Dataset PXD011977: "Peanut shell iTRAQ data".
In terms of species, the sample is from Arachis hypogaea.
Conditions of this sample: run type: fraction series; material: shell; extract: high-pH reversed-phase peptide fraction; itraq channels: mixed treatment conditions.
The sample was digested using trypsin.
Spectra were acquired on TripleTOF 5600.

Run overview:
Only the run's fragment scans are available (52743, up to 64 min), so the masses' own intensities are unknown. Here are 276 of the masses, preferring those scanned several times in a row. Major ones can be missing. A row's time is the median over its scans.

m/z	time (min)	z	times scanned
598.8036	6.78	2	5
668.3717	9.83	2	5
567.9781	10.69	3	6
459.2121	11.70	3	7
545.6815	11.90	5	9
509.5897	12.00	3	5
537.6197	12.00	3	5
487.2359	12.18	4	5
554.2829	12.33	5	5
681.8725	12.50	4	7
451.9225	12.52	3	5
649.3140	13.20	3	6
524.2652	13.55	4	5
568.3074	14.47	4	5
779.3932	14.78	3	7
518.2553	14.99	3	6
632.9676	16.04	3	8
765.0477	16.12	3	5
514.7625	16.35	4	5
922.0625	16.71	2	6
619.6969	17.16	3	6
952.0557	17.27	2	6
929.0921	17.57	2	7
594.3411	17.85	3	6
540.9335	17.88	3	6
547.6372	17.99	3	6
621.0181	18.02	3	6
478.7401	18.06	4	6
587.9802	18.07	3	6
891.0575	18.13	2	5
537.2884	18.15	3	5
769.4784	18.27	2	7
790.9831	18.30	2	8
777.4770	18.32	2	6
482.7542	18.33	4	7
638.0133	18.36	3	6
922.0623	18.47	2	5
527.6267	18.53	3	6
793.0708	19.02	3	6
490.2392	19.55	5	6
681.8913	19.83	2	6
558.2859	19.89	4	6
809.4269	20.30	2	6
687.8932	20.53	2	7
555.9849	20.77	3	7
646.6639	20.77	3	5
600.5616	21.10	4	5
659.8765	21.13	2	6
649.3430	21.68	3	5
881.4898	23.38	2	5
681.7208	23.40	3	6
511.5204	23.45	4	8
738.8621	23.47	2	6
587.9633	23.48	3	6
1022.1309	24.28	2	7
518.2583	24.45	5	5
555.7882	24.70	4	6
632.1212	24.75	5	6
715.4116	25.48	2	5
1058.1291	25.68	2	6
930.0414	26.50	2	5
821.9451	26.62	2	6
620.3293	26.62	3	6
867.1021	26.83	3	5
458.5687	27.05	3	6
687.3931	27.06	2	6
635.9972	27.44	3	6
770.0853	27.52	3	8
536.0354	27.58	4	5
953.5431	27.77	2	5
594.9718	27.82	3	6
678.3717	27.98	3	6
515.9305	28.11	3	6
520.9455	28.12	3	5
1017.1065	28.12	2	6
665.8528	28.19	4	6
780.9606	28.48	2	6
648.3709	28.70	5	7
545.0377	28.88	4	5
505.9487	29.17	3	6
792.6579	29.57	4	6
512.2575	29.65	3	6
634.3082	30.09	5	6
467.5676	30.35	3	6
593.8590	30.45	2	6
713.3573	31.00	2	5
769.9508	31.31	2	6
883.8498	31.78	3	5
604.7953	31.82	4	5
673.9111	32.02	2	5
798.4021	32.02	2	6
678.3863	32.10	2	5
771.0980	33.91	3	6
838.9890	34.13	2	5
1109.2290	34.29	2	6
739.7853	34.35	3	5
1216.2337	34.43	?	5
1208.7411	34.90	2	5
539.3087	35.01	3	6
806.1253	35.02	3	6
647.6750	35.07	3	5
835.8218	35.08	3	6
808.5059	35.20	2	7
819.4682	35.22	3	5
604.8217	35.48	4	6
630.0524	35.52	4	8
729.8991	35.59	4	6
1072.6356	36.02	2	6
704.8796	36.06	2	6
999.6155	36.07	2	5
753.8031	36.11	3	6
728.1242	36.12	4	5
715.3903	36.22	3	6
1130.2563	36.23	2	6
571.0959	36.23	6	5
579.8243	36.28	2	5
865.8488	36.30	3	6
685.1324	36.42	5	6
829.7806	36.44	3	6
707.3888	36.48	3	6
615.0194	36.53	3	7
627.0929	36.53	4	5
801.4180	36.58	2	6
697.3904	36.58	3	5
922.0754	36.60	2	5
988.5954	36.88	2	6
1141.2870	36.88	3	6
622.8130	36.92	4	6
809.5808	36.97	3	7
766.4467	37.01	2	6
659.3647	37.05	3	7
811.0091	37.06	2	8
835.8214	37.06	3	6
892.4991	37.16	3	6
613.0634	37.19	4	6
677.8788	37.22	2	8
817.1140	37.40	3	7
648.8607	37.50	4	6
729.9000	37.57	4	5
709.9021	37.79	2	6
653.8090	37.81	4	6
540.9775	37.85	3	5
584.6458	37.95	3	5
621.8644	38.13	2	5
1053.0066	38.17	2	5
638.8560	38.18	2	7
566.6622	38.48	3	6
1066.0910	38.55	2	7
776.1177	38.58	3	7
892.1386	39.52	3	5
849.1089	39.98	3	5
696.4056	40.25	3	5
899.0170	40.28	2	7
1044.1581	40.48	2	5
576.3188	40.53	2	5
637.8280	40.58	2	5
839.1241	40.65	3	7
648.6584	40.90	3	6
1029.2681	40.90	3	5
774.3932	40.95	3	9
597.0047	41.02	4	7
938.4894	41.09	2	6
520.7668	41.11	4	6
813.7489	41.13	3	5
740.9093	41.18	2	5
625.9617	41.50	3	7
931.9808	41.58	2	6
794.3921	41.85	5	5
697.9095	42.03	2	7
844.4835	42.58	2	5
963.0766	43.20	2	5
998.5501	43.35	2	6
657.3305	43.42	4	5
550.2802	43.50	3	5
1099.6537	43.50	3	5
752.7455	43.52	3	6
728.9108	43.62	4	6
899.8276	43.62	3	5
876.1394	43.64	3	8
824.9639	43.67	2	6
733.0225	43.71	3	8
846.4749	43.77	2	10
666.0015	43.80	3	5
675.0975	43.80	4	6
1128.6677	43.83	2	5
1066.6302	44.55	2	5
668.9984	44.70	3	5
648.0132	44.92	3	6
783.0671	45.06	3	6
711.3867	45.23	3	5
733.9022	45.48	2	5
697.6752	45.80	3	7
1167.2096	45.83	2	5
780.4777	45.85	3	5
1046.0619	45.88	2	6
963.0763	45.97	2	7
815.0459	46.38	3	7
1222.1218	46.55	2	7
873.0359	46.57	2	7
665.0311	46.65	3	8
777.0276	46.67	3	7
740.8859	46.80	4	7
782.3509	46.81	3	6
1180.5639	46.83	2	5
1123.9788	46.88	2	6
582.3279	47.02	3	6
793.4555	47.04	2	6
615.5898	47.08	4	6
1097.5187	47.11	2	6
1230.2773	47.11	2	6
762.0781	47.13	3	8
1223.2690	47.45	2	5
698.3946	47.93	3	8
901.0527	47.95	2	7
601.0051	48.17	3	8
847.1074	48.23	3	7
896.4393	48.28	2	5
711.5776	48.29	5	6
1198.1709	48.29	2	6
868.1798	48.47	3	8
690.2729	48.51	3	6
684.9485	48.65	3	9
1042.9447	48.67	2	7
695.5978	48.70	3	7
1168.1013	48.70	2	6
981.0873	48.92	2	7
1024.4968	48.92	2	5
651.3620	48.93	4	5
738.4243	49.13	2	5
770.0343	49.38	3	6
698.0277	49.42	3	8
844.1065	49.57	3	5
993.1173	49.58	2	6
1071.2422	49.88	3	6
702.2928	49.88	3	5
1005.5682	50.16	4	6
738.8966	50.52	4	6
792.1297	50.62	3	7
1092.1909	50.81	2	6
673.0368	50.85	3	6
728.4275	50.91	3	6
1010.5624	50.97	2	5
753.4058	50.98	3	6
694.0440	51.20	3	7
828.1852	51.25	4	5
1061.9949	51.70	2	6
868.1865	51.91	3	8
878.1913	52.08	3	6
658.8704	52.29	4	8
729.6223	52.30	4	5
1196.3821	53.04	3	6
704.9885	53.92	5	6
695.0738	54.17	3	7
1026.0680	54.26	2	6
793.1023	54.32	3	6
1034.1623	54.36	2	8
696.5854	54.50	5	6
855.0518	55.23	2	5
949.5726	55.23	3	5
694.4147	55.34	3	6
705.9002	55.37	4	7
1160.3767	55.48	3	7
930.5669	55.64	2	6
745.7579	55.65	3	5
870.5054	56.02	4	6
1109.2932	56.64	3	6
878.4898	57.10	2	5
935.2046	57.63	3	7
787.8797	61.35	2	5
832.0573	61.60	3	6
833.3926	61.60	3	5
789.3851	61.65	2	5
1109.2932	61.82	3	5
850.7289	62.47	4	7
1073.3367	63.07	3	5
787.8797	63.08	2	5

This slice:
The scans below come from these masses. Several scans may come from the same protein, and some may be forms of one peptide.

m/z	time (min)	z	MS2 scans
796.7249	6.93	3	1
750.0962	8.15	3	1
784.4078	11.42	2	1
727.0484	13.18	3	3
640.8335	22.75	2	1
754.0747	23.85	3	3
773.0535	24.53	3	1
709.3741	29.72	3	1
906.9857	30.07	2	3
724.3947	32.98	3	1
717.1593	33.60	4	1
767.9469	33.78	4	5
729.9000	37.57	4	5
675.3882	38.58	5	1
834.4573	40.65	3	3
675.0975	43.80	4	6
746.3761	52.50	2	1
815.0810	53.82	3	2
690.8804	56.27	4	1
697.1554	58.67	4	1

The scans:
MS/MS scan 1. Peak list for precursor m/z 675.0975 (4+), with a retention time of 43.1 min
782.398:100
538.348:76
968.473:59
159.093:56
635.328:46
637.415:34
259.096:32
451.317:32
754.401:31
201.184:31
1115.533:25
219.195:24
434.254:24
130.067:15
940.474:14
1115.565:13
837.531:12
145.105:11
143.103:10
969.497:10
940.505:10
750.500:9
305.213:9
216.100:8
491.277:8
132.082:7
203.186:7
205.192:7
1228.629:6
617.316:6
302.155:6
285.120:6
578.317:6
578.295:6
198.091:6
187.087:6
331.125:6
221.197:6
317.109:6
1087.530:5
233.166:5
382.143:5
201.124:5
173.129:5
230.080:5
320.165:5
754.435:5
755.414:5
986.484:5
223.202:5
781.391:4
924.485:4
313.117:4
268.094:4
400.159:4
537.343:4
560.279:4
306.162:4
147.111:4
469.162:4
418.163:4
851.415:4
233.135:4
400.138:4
Peptide: [iTRAQ8plex]-EGSGFWFLSTGGDSQSLVSK[iTRAQ8plex] (0.99)
Source protein: Uncharacterized protein (Ahy_B05g074348, A0A444YYM3)
Peak annotations: 159.09 [imm. W] | 173.13 [int. LS-CO] | 201.12 [int. LS] | 305.21 [cleaved tag] | 317.11 [int. GGDS] | 331.13 [int. DSQ] | 434.25 [b1] | 451.32 [y1] | 491.28 [b2] | 538.35 [y2] | 617.32 [b4-H2O] | 635.33 [b4] | 637.42 [y3] | 750.50 [y4] | 754.40 [a5] | 782.40 [b5] | 837.53 [y5] | 940.47 [a6] | 968.47 [b6] | 1115.53 [b7] | 1228.63 [b8]

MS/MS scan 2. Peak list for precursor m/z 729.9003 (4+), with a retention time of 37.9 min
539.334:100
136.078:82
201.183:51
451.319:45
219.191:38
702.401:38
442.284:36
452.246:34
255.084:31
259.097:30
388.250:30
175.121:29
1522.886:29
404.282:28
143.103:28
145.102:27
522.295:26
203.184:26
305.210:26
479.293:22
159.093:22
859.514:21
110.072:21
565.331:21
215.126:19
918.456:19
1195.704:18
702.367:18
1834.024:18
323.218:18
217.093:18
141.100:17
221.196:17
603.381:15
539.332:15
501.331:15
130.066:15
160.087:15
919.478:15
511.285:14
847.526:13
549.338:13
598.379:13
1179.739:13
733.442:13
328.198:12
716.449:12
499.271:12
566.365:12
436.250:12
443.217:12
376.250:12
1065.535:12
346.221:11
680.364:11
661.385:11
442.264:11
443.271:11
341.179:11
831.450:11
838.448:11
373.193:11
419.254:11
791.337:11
Peptide: [iTRAQ8plex]-MIPTK[iTRAQ8plex]PM[Oxidation]VVETFSEYPPLGR (0.60); else [iTRAQ8plex]-M[Oxidation]IPTK[iTRAQ8plex]PMVVETFSEYPPLGR (0.40)
Source protein: Elongation factor 1-alpha (Ahy_A09g041498, A0A445BD10)
Peak annotations, taking the likeliest candidate: 136.08 [imm. Y] | 175.12 [y1] | 305.21 [cleaved tag] | 328.20 [y3-NH3] | 436.25 [b1] | 442.28 [y4] | 522.30 [y5-NH3] | 539.33 [y5] | 549.34 [b2] | 702.40 [y6] | 831.45 [y7] | 918.46 [y8] | 1065.54 [y9] | 1179.74 [b5] | 1522.89 [b8] | 1834.02 [b11-H2O]

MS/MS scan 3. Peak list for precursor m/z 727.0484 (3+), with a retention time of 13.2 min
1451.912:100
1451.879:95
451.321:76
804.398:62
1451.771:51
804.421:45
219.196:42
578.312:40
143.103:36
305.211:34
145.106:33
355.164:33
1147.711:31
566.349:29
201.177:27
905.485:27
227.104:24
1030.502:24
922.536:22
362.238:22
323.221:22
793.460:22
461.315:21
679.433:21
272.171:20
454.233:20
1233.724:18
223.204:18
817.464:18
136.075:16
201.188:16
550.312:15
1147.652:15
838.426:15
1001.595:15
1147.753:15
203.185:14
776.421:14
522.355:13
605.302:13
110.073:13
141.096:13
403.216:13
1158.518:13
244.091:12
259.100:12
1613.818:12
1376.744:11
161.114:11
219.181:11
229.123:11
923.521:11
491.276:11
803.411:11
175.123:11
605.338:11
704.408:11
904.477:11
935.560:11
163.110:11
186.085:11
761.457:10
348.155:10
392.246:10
Peptide: [iTRAQ8plex]-SGEPEPEQVENLDK[iTRAQ8plex] (0.99)
Source protein: Pentacotripeptide-repeat region of PRORP domain-containing protein (Ahy_B09g100236, A0A444XX80)
Peak annotations: 355.16 [int. PEQ] | 392.25 [b1] | 451.32 [y1] | 454.23 [int. PEQV] | 550.31 [a3] | 566.35 [y2] | 578.31 [b3] | 679.43 [y3] | 793.46 [y4] | 804.40 [b5] | 905.49 [y5-NH3] | 922.54 [y5] | 1030.50 [b7] | 1613.82 [b12]

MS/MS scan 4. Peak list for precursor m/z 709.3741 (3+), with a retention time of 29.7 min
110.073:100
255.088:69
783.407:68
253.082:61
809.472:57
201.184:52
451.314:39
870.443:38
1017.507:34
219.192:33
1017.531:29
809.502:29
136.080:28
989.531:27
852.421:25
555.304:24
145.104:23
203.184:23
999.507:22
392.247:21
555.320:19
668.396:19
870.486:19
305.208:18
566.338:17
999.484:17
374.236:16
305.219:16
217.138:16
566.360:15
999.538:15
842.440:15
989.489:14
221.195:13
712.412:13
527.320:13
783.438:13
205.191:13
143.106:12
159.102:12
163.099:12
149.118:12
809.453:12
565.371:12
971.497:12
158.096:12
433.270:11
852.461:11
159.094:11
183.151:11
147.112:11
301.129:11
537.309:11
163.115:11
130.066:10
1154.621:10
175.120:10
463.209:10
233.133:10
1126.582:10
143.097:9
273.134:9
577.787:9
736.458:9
Peptide: [iTRAQ8plex]-SYLDSFHYPFNK[iTRAQ8plex] (0.99)
Source protein: mannosyl-glycoprotein endo-beta-N-acetylglucosaminidase (Ahy_B07g088062, A0A444YDK8)
Peak annotations: 110.07 [imm. H] | 305.21 [cleaved tag] | 392.25 [b1] | 451.31 [y1] | 527.32 [a2] | 555.30 [b2] | 565.37 [y2] | 577.79 [b7²⁺] | 668.40 [b3] | 712.41 [y3] | 783.41 [b4] | 809.47 [y4] | 852.42 [b5-H2O] | 870.44 [b5] | 999.51 [b6-H2O] | 1017.53 [b6]

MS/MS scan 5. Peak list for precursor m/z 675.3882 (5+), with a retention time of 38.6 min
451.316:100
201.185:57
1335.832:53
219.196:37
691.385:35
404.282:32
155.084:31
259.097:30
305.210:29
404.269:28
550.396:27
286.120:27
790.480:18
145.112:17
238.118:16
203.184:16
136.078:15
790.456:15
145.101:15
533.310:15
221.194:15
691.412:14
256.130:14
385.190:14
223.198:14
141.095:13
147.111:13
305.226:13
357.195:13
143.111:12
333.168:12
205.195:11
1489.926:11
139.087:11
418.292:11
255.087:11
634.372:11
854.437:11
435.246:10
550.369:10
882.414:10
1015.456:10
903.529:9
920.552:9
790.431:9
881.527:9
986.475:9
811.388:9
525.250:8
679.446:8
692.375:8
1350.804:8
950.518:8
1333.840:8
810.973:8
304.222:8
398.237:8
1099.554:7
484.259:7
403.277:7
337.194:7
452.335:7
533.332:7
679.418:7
Peptide: [iTRAQ8plex]-VETGVLK[iTRAQ8plex]PGMVVTFGPTGLTTEVK[iTRAQ8plex] (0.99)
Source protein: Elongation factor 1-alpha (Ahy_A09g041498, A0A445BD10)
Peak annotations: 238.12 [int. GPT-H2O] | 256.13 [int. GPT] | 286.12 [int. PGM] | 305.21 [cleaved tag] | 385.19 [int. PGMV] | 404.28 [b1] | 451.32 [y1] | 484.26 [int. PGMVV] | 533.33 [b2] | 550.40 [y2] | 634.37 [b3] | 679.42 [y3] | 691.39 [b4] | 790.46 [b5] | 810.97 [b10²⁺] | 881.53 [y5] | 903.53 [b6] | 1335.83 [b7] | 1489.93 [b9]

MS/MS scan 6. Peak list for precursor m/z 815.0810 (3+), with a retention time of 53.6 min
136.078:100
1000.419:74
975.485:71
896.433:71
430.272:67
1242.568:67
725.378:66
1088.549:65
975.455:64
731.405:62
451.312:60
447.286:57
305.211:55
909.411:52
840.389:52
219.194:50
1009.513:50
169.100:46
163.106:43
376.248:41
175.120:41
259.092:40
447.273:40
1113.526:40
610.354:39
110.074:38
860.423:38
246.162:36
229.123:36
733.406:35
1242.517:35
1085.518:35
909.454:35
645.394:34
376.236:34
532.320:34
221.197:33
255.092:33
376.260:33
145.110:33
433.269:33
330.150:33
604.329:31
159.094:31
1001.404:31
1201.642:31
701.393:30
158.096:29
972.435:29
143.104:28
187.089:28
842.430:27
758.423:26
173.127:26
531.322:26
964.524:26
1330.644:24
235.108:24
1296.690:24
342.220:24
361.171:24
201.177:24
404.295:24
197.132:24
Peptide: [iTRAQ8plex]-AAYDDC[Carbamidomethyl]LELLDESVDAIAR (0.99)
Source protein: Pectinesterase (Ahy_A08g038011, A0A445BSD5)
Peak annotations: 136.08 [imm. Y] | 175.12 [y1] | 305.21 [cleaved tag] | 342.22 [y3-NH3] | 376.25 [b1] | 430.27 [y4] | 447.29 [b2] | 610.35 [b3] | 725.38 [b4] | 731.41 [y7] | 840.39 [b5] | 842.43 [y8-H2O] | 972.44 [a6] | 975.49 [y9] | 1000.42 [b6] | 1085.52 [a7] | 1088.55 [y10] | 1113.53 [b7] | 1201.64 [y11] | 1242.57 [b8]

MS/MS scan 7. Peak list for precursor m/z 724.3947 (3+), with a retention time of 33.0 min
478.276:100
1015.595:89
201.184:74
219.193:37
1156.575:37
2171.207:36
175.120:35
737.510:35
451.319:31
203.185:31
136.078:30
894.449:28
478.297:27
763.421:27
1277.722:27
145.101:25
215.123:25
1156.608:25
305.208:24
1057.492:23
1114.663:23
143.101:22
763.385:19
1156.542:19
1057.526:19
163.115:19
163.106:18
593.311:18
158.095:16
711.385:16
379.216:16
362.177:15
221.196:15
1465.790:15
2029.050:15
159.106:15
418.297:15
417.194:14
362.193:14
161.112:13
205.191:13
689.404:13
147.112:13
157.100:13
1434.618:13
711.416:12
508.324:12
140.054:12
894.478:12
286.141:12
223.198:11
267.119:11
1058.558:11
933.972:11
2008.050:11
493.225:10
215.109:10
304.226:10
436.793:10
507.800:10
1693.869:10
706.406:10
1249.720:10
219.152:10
Peptide: [iTRAQ8plex]-K[iTRAQ8plex]YDVYMGIDVFGR (0.99)
Source protein: mannosyl-glycoprotein endo-beta-N-acetylglucosaminidase (Ahy_B07g088062, A0A444YDK8)
Peak annotations: 136.08 [imm. Y] | 158.10 [y1-NH3] | 175.12 [y1] | 286.14 [int. GID] | 362.18 [y3-NH3] | 379.22 [y3] | 478.28 [y4] | 593.31 [y5] | 737.51 [b1] | 763.42 [y7] | 894.45 [y8] | 1015.60 [b3] | 1057.53 [y9] | 1114.66 [b4] | 1156.58 [y10] | 1277.72 [b5] | 1465.79 [b7]

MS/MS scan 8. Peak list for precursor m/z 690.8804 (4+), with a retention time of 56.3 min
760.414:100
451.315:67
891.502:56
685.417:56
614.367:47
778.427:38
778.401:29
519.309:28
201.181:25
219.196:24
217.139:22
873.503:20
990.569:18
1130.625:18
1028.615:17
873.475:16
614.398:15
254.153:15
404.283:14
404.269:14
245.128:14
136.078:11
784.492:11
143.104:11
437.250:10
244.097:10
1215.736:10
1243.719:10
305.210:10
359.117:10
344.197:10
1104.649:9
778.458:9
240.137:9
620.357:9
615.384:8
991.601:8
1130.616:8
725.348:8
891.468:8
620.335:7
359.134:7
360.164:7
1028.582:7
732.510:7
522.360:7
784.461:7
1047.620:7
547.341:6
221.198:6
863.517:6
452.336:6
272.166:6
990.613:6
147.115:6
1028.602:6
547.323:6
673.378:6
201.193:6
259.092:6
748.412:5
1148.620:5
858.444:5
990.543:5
Peptide: [iTRAQ8plex]-VDTASIVGTLIDQDPFVAYK[iTRAQ8plex] (0.99)
Source protein: FAS1 domain-containing protein (Ahy_B07g088926, A0A444YFZ4)
Peak annotations: 136.08 [imm. Y] | 245.13 [int. PF] | 344.20 [int. PFV] | 404.28 [b1] | 451.32 [y1] | 519.31 [b2] | 620.36 [b3] | 673.38 [b4-H2O] | 685.42 [y3] | 760.41 [b5-H2O] | 778.43 [b5] | 784.49 [y4] | 863.52 [a6] | 873.50 [b6-H2O] | 891.50 [b6] | 990.57 [b7] | 1028.60 [y6] | 1047.62 [b8] | 1130.63 [b9-H2O] | 1243.72 [b10-H2O]

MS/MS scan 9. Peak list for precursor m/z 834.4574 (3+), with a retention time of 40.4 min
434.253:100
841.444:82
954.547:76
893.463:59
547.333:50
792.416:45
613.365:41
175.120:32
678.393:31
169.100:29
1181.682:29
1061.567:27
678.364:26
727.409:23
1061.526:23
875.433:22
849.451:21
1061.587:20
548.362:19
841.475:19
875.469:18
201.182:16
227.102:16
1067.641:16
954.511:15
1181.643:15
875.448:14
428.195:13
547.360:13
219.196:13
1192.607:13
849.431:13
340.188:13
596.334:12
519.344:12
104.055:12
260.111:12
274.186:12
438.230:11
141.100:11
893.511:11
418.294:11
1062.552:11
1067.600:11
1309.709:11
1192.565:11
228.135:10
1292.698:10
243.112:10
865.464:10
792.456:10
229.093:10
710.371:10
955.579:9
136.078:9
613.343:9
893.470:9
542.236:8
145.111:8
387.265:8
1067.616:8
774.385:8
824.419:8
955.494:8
Peptide: [iTRAQ8plex]-EIMNTPAMQNLINNPEIVR (0.99)
Source protein: Ubiquitin domain-containing protein (Ahy_Scaffold1g107194, A0A444WUT7)
Peak annotations: 104.06 [imm. M] | 175.12 [y1] | 227.10 [int. PE] | 228.14 [int. NL] | 229.09 [int. NN] | 274.19 [y2] | 340.19 [int. PEI] | 387.27 [y3] | 428.20 [int. PAMQ] | 434.25 [b1] | 519.34 [a2] | 542.24 [int. PAMQN] | 547.33 [b2] | 596.33 [y5-NH3] | 613.37 [y5] | 678.39 [b3] | 710.37 [y6-NH3] | 727.41 [y6] | 792.42 [b4] | 824.42 [y7-NH3] | 841.44 [y7] | 875.47 [b5-H2O] | 893.47 [b5] | 954.55 [y8] | 1061.57 [b7] | 1067.62 [y9] | 1181.68 [y10] | 1192.61 [b8] | 1292.70 [y11-NH3] | 1309.71 [y11]

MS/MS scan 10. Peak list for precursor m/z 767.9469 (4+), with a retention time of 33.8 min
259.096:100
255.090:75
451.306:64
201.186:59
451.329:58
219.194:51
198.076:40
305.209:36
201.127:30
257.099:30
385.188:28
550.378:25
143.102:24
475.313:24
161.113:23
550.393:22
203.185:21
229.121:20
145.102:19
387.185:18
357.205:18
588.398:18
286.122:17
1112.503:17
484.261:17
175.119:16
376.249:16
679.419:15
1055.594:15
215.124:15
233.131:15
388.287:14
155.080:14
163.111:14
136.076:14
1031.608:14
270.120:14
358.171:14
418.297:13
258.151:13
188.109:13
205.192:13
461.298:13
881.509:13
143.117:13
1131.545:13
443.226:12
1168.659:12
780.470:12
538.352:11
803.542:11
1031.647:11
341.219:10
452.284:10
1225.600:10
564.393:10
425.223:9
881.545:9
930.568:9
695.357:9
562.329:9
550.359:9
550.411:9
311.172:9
Compared with scan 5, the neutral mass is about 304.15 Da lighter. Recurring here: scan 5's y2, y3 and y5.
Peptide: VETGVLK[iTRAQ8plex]PGMVVTFGPTGLTTEVK[iTRAQ8plex] (0.85); else anything else (0.15)
Source protein: Elongation factor 1-alpha (Ahy_A09g041498, A0A445BD10)
Peak annotations: 201.13 [a2] | 229.12 [b2] | 305.21 [cleaved tag] | 387.19 [b4] | 550.39 [y2] | 679.42 [y3] | 780.47 [y4] | 881.51 [y5] | 1031.65 [b7]

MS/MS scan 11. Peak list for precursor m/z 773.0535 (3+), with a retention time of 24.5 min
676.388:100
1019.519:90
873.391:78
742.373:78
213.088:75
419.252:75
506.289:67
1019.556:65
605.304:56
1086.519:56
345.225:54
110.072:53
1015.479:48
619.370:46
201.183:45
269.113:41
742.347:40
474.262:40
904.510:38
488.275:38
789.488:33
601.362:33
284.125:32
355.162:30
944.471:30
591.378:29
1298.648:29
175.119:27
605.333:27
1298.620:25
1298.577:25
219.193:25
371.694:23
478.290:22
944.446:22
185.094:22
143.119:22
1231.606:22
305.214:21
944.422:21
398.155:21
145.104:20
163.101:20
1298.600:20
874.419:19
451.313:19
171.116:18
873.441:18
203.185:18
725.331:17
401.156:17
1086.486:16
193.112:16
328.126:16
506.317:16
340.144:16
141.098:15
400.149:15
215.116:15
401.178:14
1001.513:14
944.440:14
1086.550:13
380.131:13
Peptide: [iTRAQ8plex]-NSIGIDDPDAAAMHMEIGR (0.99)
Source protein: Protein TIC110 (Ahy_B07g087254, A0A444YBN6)
Peak annotations: 110.07 [imm. H] | 175.12 [y1] | 185.09 [int. DP-CO] | 213.09 [int. DP] | 215.12 [y2-NH3] | 284.13 [int. PDA] | 305.21 [cleaved tag] | 340.14 [int. AMH] | 345.23 [y3] | 355.16 [int. PDAA] | 371.69 [y6²⁺] | 400.15 [int. MHM] | 419.25 [b1] | 474.26 [y4] | 478.29 [a2] | 488.28 [b2-H2O] | 506.29 [b2] | 591.38 [a3] | 601.36 [b3-H2O] | 605.30 [y5] | 619.37 [b3] | 676.39 [b4] | 725.33 [y6-NH3] | 742.37 [y6] | 789.49 [b5] | 873.39 [y7] | 904.51 [b6] | 944.45 [y8] | 1001.51 [b7-H2O] | 1015.48 [y9] | 1019.52 [b7] | 1086.52 [y10] | 1231.61 [b9] | 1298.60 [y12]

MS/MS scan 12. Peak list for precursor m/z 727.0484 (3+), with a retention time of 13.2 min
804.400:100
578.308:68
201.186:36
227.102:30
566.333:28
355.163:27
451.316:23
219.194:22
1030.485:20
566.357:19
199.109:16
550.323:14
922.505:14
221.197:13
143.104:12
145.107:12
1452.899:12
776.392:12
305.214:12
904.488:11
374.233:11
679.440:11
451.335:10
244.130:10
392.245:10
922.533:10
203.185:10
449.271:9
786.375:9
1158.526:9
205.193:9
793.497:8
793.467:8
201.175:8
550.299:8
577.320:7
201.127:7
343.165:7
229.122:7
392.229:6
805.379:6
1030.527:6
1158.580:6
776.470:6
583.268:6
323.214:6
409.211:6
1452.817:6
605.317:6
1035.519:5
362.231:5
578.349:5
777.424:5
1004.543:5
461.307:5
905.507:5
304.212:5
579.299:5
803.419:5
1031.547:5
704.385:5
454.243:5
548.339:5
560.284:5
Same precursor as scan 3 and at about the same time. The peaks in common include that scan's b1, b3, b5, b7, y1, y3 and y4.
Peptide: [iTRAQ8plex]-SGEPEPEQVENLDK[iTRAQ8plex] (0.99)
Source protein: Pentacotripeptide-repeat region of PRORP domain-containing protein (Ahy_B09g100236, A0A444XX80)
Peak annotations: 305.21 [cleaved tag] | 355.16 [int. PEQ] | 392.25 [b1] | 449.27 [b2] | 451.32 [y1] | 548.34 [y2-H2O] | 550.32 [a3] | 578.31 [b3] | 583.27 [int. PEQVE] | 679.44 [y3] | 793.47 [y4] | 804.40 [b5] | 904.49 [y5-H2O] | 922.51 [y5] | 1004.54 [y6-NH3] | 1030.49 [b7] | 1158.58 [b8]

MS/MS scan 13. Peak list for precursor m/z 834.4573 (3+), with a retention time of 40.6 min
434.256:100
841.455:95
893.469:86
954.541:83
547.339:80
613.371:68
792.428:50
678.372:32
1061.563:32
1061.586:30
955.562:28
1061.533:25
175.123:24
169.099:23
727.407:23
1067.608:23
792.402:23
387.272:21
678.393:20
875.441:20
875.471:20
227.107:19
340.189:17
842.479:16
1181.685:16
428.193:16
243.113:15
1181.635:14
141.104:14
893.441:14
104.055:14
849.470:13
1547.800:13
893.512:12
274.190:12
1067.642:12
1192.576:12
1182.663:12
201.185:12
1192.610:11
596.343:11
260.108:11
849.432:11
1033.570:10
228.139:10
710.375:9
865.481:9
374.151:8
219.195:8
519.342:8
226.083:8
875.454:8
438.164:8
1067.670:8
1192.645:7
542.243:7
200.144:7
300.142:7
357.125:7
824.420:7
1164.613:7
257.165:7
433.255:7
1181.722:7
Same precursor as scan 9 and at about the same time. Shared peaks include that scan's y2, y3, y5, y6, y7, y8, y9 and y10.
Peptide: [iTRAQ8plex]-EIMNTPAMQNLINNPEIVR (0.99)
Source protein: Ubiquitin domain-containing protein (Ahy_Scaffold1g107194, A0A444WUT7)
Peak annotations: 104.06 [imm. M] | 141.10 [int. PA-CO] | 169.10 [int. PA] | 257.17 [y2-NH3] | 260.11 [int. MQ] | 274.19 [y2] | 340.19 [int. PEI] | 374.15 [int. MQN] | 387.27 [y3] | 434.26 [b1] | 519.34 [a2] | 542.24 [int. PAMQN] | 547.34 [b2] | 596.34 [y5-NH3] | 613.37 [y5] | 678.37 [b3] | 710.38 [y6-NH3] | 727.41 [y6] | 792.43 [b4] | 824.42 [y7-NH3] | 841.46 [y7] | 865.48 [a5] | 875.45 [b5-H2O] | 893.47 [b5] | 954.54 [y8] | 1033.57 [a7] | 1061.56 [b7] | 1067.61 [y9] | 1164.61 [a8] | 1181.69 [y10] | 1192.61 [b8] | 1547.80 [b11]

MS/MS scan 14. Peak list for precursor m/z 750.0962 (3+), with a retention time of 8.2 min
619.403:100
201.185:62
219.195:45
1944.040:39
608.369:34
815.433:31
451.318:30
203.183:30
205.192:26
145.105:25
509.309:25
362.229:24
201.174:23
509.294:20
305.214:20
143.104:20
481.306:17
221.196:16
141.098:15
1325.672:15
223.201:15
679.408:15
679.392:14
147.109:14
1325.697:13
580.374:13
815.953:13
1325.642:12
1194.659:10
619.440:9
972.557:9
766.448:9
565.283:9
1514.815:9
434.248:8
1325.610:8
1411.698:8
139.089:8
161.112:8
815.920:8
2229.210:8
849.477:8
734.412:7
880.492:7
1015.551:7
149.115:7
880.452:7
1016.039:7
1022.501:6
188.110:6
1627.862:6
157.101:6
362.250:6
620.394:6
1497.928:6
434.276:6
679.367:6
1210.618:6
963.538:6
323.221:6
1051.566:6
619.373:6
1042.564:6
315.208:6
Peptide: [iTRAQ8plex]-GFVASNSK[iTRAQ8plex]DDPAK[iTRAQ8plex] (0.99)
Source protein: Elongation factor 1-alpha (Ahy_A09g041498, A0A445BD10)
Peak annotations: 305.21 [cleaved tag] | 362.23 [b1] | 451.32 [y1] | 481.31 [a2] | 509.31 [b2] | 580.37 [a3] | 608.37 [b3] | 619.40 [y3] | 679.41 [b4] | 766.45 [b5] | 815.43 [b10²⁺] | 849.48 [y5] | 880.49 [b6] | 1514.82 [b9]

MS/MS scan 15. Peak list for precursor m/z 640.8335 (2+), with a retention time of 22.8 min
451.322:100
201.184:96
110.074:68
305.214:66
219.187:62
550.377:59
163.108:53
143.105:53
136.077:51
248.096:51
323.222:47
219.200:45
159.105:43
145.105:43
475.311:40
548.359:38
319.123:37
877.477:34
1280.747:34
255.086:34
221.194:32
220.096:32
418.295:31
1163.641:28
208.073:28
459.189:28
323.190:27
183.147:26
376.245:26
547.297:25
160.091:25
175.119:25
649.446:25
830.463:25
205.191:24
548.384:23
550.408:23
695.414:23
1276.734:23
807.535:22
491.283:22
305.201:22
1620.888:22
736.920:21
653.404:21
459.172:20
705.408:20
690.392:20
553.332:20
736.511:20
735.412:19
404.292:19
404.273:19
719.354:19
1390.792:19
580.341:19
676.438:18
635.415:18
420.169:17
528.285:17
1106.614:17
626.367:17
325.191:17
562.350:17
Peptide: unknown

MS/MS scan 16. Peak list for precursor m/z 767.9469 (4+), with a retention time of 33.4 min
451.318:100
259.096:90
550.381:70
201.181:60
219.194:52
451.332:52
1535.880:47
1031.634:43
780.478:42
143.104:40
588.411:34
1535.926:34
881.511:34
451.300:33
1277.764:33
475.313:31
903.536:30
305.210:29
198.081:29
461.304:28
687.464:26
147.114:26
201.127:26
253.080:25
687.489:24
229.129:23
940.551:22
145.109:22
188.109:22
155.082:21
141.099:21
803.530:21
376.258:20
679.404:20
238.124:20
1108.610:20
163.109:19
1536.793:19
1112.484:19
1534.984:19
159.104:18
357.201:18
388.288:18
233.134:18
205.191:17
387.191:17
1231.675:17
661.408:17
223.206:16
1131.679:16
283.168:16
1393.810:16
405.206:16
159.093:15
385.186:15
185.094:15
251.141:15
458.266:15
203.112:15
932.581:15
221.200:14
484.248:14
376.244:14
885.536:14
The same precursor as scan 10 and at about the same time. Shared peaks include scan 10's b4, b7, y2, y4 and y5.
Peptide: VETGVLK[iTRAQ8plex]PGMVVTFGPTGLTTEVK[iTRAQ8plex] (0.90)
Source protein: Elongation factor 1-alpha (Ahy_A09g041498, A0A445BD10)
Peak annotations: 201.13 [a2] | 305.21 [cleaved tag] | 385.19 [int. PGMV] | 387.19 [b4] | 451.32 [y1] | 550.38 [y2] | 661.41 [y3-H2O] | 780.48 [y4] | 881.51 [y5] | 1031.63 [b7]

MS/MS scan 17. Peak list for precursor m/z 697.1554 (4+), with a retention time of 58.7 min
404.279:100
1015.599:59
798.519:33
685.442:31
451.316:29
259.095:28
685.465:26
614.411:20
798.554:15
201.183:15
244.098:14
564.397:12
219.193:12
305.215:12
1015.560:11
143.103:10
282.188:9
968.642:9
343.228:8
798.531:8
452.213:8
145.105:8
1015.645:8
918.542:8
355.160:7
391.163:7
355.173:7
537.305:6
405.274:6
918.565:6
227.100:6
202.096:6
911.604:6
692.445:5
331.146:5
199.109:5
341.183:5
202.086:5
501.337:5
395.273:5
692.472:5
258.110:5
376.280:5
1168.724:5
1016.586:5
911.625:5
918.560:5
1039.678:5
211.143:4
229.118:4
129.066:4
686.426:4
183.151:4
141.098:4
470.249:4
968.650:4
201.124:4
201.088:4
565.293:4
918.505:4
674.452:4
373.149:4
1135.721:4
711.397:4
Peptide: [iTRAQ8plex]-VPIALLGAEVDQFLPPEQLK[iTRAQ8plex] (0.99)
Source protein: Dienelactone hydrolase domain-containing protein (Ahy_A04g021311, A0A445DKE3)
Peak annotations: 129.07 [int. GA] | 199.11 [int. PE-CO] | 201.09 [int. AE] | 201.12 [int. EV-CO] | 211.14 [int. PI] | 227.10 [int. PE] | 229.12 [int. EV] | 258.11 [int. EQ] | 355.16 [int. PEQ] | 376.28 [a1] | 391.16 [int. DQF] | 404.28 [b1] | 451.32 [y1] | 452.21 [int. PPEQ] | 501.34 [b2] | 564.40 [y2] | 565.29 [int. PPEQL] | 614.41 [b3] | 674.45 [y3-H2O] | 685.47 [b4] | 692.47 [y3] | 798.53 [b5] | 911.63 [b6] | 918.56 [y5] | 968.64 [b7] | 1015.60 [y6] | 1039.68 [b8] | 1168.72 [b9]

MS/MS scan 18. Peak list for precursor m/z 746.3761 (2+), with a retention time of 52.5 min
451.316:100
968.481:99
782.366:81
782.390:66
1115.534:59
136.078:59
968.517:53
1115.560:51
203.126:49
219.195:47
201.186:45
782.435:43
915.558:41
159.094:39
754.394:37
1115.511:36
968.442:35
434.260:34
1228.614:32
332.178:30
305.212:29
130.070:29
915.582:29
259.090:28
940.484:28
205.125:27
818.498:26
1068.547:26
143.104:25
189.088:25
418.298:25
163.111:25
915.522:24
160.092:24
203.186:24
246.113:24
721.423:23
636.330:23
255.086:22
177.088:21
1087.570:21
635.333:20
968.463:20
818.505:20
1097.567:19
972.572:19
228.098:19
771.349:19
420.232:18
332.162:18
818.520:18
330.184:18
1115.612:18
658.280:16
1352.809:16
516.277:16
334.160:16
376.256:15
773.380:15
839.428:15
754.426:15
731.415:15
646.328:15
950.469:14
Compared with scan 1, the neutral mass is about 1205.62 Da lighter. Shared peaks include scan 1's b1, b4, b5, b6, b7 and b8.
Peptide: [iTRAQ8plex]-EGSGFWFLSTG (0.99)
Source protein: Uncharacterized protein (Ahy_B05g074348, A0A444YYM3)
Peak annotations: 159.09 [imm. W] | 177.09 [y2] | 305.21 [cleaved tag] | 434.26 [b1] | 635.33 [b4] | 782.39 [b5] | 940.48 [a6] | 950.47 [b6-H2O] | 968.48 [b6] | 1115.53 [b7] | 1228.61 [b8]

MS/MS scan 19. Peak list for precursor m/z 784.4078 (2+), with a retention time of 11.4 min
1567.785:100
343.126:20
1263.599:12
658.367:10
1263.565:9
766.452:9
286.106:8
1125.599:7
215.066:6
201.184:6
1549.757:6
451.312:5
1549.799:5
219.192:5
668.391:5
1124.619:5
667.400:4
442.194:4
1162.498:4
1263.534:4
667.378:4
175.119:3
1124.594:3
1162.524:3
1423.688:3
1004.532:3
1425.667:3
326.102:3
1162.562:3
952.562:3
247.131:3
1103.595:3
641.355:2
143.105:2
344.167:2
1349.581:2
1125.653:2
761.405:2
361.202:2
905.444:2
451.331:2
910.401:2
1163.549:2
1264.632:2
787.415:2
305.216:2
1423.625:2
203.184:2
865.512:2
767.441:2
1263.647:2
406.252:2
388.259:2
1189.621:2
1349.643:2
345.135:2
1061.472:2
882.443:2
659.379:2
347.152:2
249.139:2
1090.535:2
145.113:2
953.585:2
Peptide: [iTRAQ8plex]-TTC[Carbamidomethyl]NEPTVWR (0.90)
Source protein: Uncharacterized protein (Ahy_B05g074348, A0A444YYM3)
Peak annotations: 175.12 [y1] | 344.17 [y2-NH3] | 361.20 [y2] | 658.37 [y5] | 787.42 [y6] | 1061.47 [y8] | 1090.54 [b7-H2O] | 1162.52 [y9] | 1567.79 [precursor]

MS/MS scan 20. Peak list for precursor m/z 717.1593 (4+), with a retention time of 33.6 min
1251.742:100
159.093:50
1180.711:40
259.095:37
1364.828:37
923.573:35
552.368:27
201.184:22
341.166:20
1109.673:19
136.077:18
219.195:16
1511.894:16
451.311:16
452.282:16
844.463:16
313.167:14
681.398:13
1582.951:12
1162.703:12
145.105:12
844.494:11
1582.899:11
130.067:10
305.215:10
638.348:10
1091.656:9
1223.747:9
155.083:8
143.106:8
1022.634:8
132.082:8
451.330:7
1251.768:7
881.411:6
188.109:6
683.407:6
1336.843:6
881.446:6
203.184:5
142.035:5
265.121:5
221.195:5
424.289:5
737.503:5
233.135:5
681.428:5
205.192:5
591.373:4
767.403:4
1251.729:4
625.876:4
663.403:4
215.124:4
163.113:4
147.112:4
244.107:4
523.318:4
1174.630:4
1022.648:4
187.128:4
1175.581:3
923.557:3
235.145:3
Peptide: [iTRAQ8plex]-K[iTRAQ8plex]ADVSAAIFAPGWVYETK[iTRAQ8plex] (0.99)
Source protein: mannosyl-glycoprotein endo-beta-N-acetylglucosaminidase (Ahy_B07g088062, A0A444YDK8)
Peak annotations: 136.08 [imm. Y] | 159.09 [imm. W] | 244.11 [int. GW] | 451.31 [y1] | 552.37 [y2] | 663.40 [y3-H2O] | 681.40 [y3] | 737.50 [b1] | 844.46 [y4] | 923.57 [b3] | 1022.65 [b4] | 1091.66 [b5-H2O] | 1109.67 [b5] | 1162.70 [b6-H2O] | 1180.71 [b6] | 1223.75 [a7] | 1251.74 [b7] | 1364.83 [b8] | 1511.89 [b9] | 1582.95 [b10]

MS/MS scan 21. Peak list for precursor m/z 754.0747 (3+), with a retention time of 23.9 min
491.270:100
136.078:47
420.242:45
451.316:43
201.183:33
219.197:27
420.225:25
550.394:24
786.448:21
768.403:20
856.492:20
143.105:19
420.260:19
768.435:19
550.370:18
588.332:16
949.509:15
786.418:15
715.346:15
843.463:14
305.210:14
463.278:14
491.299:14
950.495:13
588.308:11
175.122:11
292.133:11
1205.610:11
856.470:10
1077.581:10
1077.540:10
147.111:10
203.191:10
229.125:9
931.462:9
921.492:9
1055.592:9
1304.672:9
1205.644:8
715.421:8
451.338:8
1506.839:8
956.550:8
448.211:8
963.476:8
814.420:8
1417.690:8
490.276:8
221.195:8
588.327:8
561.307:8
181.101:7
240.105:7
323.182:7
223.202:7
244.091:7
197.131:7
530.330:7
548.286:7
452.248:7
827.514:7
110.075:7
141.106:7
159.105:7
Peptide: [iTRAQ8plex]-DAPPTYQQVENYVK[iTRAQ8plex] (0.99)
Source protein: Pentacotripeptide-repeat region of PRORP domain-containing protein (Ahy_B09g100236, A0A444XX80)
Peak annotations: 136.08 [imm. Y] | 305.21 [cleaved tag] | 420.24 [b1] | 451.32 [y1] | 463.28 [a2] | 491.27 [b2] | 550.39 [y2] | 588.33 [b3] | 786.42 [b5] | 921.49 [a6] | 949.51 [b6] | 956.55 [y5] | 1055.59 [y6] | 1077.54 [b7] | 1205.61 [b8] | 1304.67 [b9]

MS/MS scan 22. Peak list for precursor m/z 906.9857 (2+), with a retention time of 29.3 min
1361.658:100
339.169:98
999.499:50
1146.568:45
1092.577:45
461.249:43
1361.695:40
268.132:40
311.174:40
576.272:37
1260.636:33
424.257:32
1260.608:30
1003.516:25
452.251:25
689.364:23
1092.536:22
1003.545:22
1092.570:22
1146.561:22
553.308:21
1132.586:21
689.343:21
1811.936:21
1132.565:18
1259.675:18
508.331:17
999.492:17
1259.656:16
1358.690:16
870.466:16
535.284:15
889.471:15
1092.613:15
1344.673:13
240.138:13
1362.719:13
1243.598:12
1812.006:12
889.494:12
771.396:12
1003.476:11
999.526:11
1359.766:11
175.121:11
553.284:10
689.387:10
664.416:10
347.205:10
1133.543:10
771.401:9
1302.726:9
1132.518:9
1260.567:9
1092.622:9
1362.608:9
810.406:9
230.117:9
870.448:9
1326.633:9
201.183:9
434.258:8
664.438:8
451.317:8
Peptide: unassigned

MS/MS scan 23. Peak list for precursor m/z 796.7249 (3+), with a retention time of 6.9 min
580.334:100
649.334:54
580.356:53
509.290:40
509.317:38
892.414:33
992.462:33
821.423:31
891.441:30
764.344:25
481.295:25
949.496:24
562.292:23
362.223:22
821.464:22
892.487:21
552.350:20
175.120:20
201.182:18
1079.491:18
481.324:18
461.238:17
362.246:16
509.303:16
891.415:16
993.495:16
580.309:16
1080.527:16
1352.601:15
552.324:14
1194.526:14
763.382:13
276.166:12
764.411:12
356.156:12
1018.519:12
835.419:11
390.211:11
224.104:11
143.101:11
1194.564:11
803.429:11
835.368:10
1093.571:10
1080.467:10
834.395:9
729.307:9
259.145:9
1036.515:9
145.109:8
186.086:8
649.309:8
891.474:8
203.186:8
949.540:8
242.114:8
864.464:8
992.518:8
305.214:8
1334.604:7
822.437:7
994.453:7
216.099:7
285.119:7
Peptide: [iTRAQ8plex]-GFAPSGAGSGTN[Deamidated]STGANSTANTR (0.75); else [iTRAQ8plex]-GFAPSGAGSGTNSTGANSTANTR picked at isotope +1 (0.05); else [iTRAQ8plex]-GFAPSGAGSGTNSTGAN[Deamidated]STANTR (0.05)
Source protein: Ubiquitin domain-containing protein (Ahy_Scaffold1g107194, A0A444WUT7)
Peak annotations, taking the likeliest candidate: 175.12 [y1] | 186.09 [int. AN] | 224.10 [int. PSG-H2O] | 242.11 [int. PSG] | 259.15 [y2-NH3] | 276.17 [y2] | 305.21 [cleaved tag] | 390.21 [y3] | 461.24 [y4] | 509.30 [b2] | 552.35 [a3] | 562.29 [y5] | 580.33 [b3] | 649.33 [y6] | 763.38 [y7] | 764.41 [b5] | 803.43 [b6-H2O] | 834.40 [y8] | 891.42 [y9] | 892.49 [b7] | 949.50 [b8] | 992.46 [y10] | 1018.52 [b9-H2O] | 1079.49 [y11] | 1093.57 [b10] | 1194.53 [y12] | 1194.56 [precursor²⁺] | 1334.60 [y14-H2O] | 1352.60 [y14]

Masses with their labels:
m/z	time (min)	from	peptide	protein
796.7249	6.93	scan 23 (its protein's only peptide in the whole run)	[iTRAQ8plex]-GFAPSGAGSGTN[Deamidated]STGANSTANTR (uncertain)	Ubiquitin domain-containing protein (A0A444WUT7) (rests on one peptide)
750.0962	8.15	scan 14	[iTRAQ8plex]-GFVASNSK[iTRAQ8plex]DDPAK[iTRAQ8plex]	Elongation factor 1-alpha (A0A445BD10)
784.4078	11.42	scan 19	[iTRAQ8plex]-TTC[Carbamidomethyl]NEPTVWR	Uncharacterized protein (A0A444YYM3)
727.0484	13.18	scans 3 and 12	[iTRAQ8plex]-SGEPEPEQVENLDK[iTRAQ8plex]	Pentacotripeptide-repeat region of PRORP domain-containing protein (A0A444XX80)
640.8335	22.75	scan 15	not assigned	-
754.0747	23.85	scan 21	[iTRAQ8plex]-DAPPTYQQVENYVK[iTRAQ8plex]	Pentacotripeptide-repeat region of PRORP domain-containing protein (A0A444XX80)
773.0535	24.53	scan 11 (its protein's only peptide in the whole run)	[iTRAQ8plex]-NSIGIDDPDAAAMHMEIGR	Protein TIC110 (A0A444YBN6) (rests on one peptide)
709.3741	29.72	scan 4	[iTRAQ8plex]-SYLDSFHYPFNK[iTRAQ8plex]	mannosyl-glycoprotein endo-beta-N-acetylglucosaminidase (A0A444YDK8)
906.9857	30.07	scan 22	not assigned	-
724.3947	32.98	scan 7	[iTRAQ8plex]-K[iTRAQ8plex]YDVYMGIDVFGR	mannosyl-glycoprotein endo-beta-N-acetylglucosaminidase (A0A444YDK8)
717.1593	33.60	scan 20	[iTRAQ8plex]-K[iTRAQ8plex]ADVSAAIFAPGWVYETK[iTRAQ8plex]	mannosyl-glycoprotein endo-beta-N-acetylglucosaminidase (A0A444YDK8)
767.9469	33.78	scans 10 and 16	VETGVLK[iTRAQ8plex]PGMVVTFGPTGLTTEVK[iTRAQ8plex]	Elongation factor 1-alpha (A0A445BD10)
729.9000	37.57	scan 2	[iTRAQ8plex]-MIPTK[iTRAQ8plex]PM[Oxidation]VVETFSEYPPLGR (site uncertain)	Elongation factor 1-alpha (A0A445BD10)
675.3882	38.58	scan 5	[iTRAQ8plex]-VETGVLK[iTRAQ8plex]PGMVVTFGPTGLTTEVK[iTRAQ8plex]	Elongation factor 1-alpha (A0A445BD10)
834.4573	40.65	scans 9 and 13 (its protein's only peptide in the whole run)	[iTRAQ8plex]-EIMNTPAMQNLINNPEIVR	Ubiquitin domain-containing protein (A0A444WUT7) (rests on one peptide)
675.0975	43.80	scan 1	[iTRAQ8plex]-EGSGFWFLSTGGDSQSLVSK[iTRAQ8plex]	Uncharacterized protein (A0A444YYM3)
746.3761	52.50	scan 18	[iTRAQ8plex]-EGSGFWFLSTG	Uncharacterized protein (A0A444YYM3)
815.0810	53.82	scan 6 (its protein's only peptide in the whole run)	[iTRAQ8plex]-AAYDDC[Carbamidomethyl]LELLDESVDAIAR	Pectinesterase (A0A445BSD5) (rests on one peptide)
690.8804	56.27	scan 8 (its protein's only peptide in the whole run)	[iTRAQ8plex]-VDTASIVGTLIDQDPFVAYK[iTRAQ8plex]	FAS1 domain-containing protein (A0A444YFZ4) (rests on one peptide)
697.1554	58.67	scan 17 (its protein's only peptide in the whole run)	[iTRAQ8plex]-VPIALLGAEVDQFLPPEQLK[iTRAQ8plex]	Dienelactone hydrolase domain-containing protein (A0A445DKE3) (rests on one peptide)

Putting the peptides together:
- Scans 1, 18 and 19: 3 peptides of Uncharacterized protein (Ahy_B05g074348, A0A444YYM3). These scans cover residues 105-114 and 118-137 of its 210 residues.
- Scans 2, 5, 10, 14 and 16: 3 peptides of Elongation factor 1-alpha (Ahy_A09g041498, A0A445BD10). These scans cover residues 264-287, 320-332 and 401-420 of its 456 residues.
- Scans 3, 12 and 21: 2 peptides of Pentacotripeptide-repeat region of PRORP domain-containing protein (Ahy_B09g100236, A0A444XX80). These scans cover residues 106-119 and 219-232 of its 1148 residues.
- Scans 4, 7 and 20: 3 peptides of mannosyl-glycoprotein endo-beta-N-acetylglucosaminidase (Ahy_B07g088062, A0A444YDK8). These scans cover residues 519-530, 744-756 and 775-792 of its 1145 residues.
- Scans 9, 13 and 23: 2 peptides of Ubiquitin domain-containing protein (Ahy_Scaffold1g107194, A0A444WUT7). These scans cover residues 95-117 and 172-190 of its 531 residues.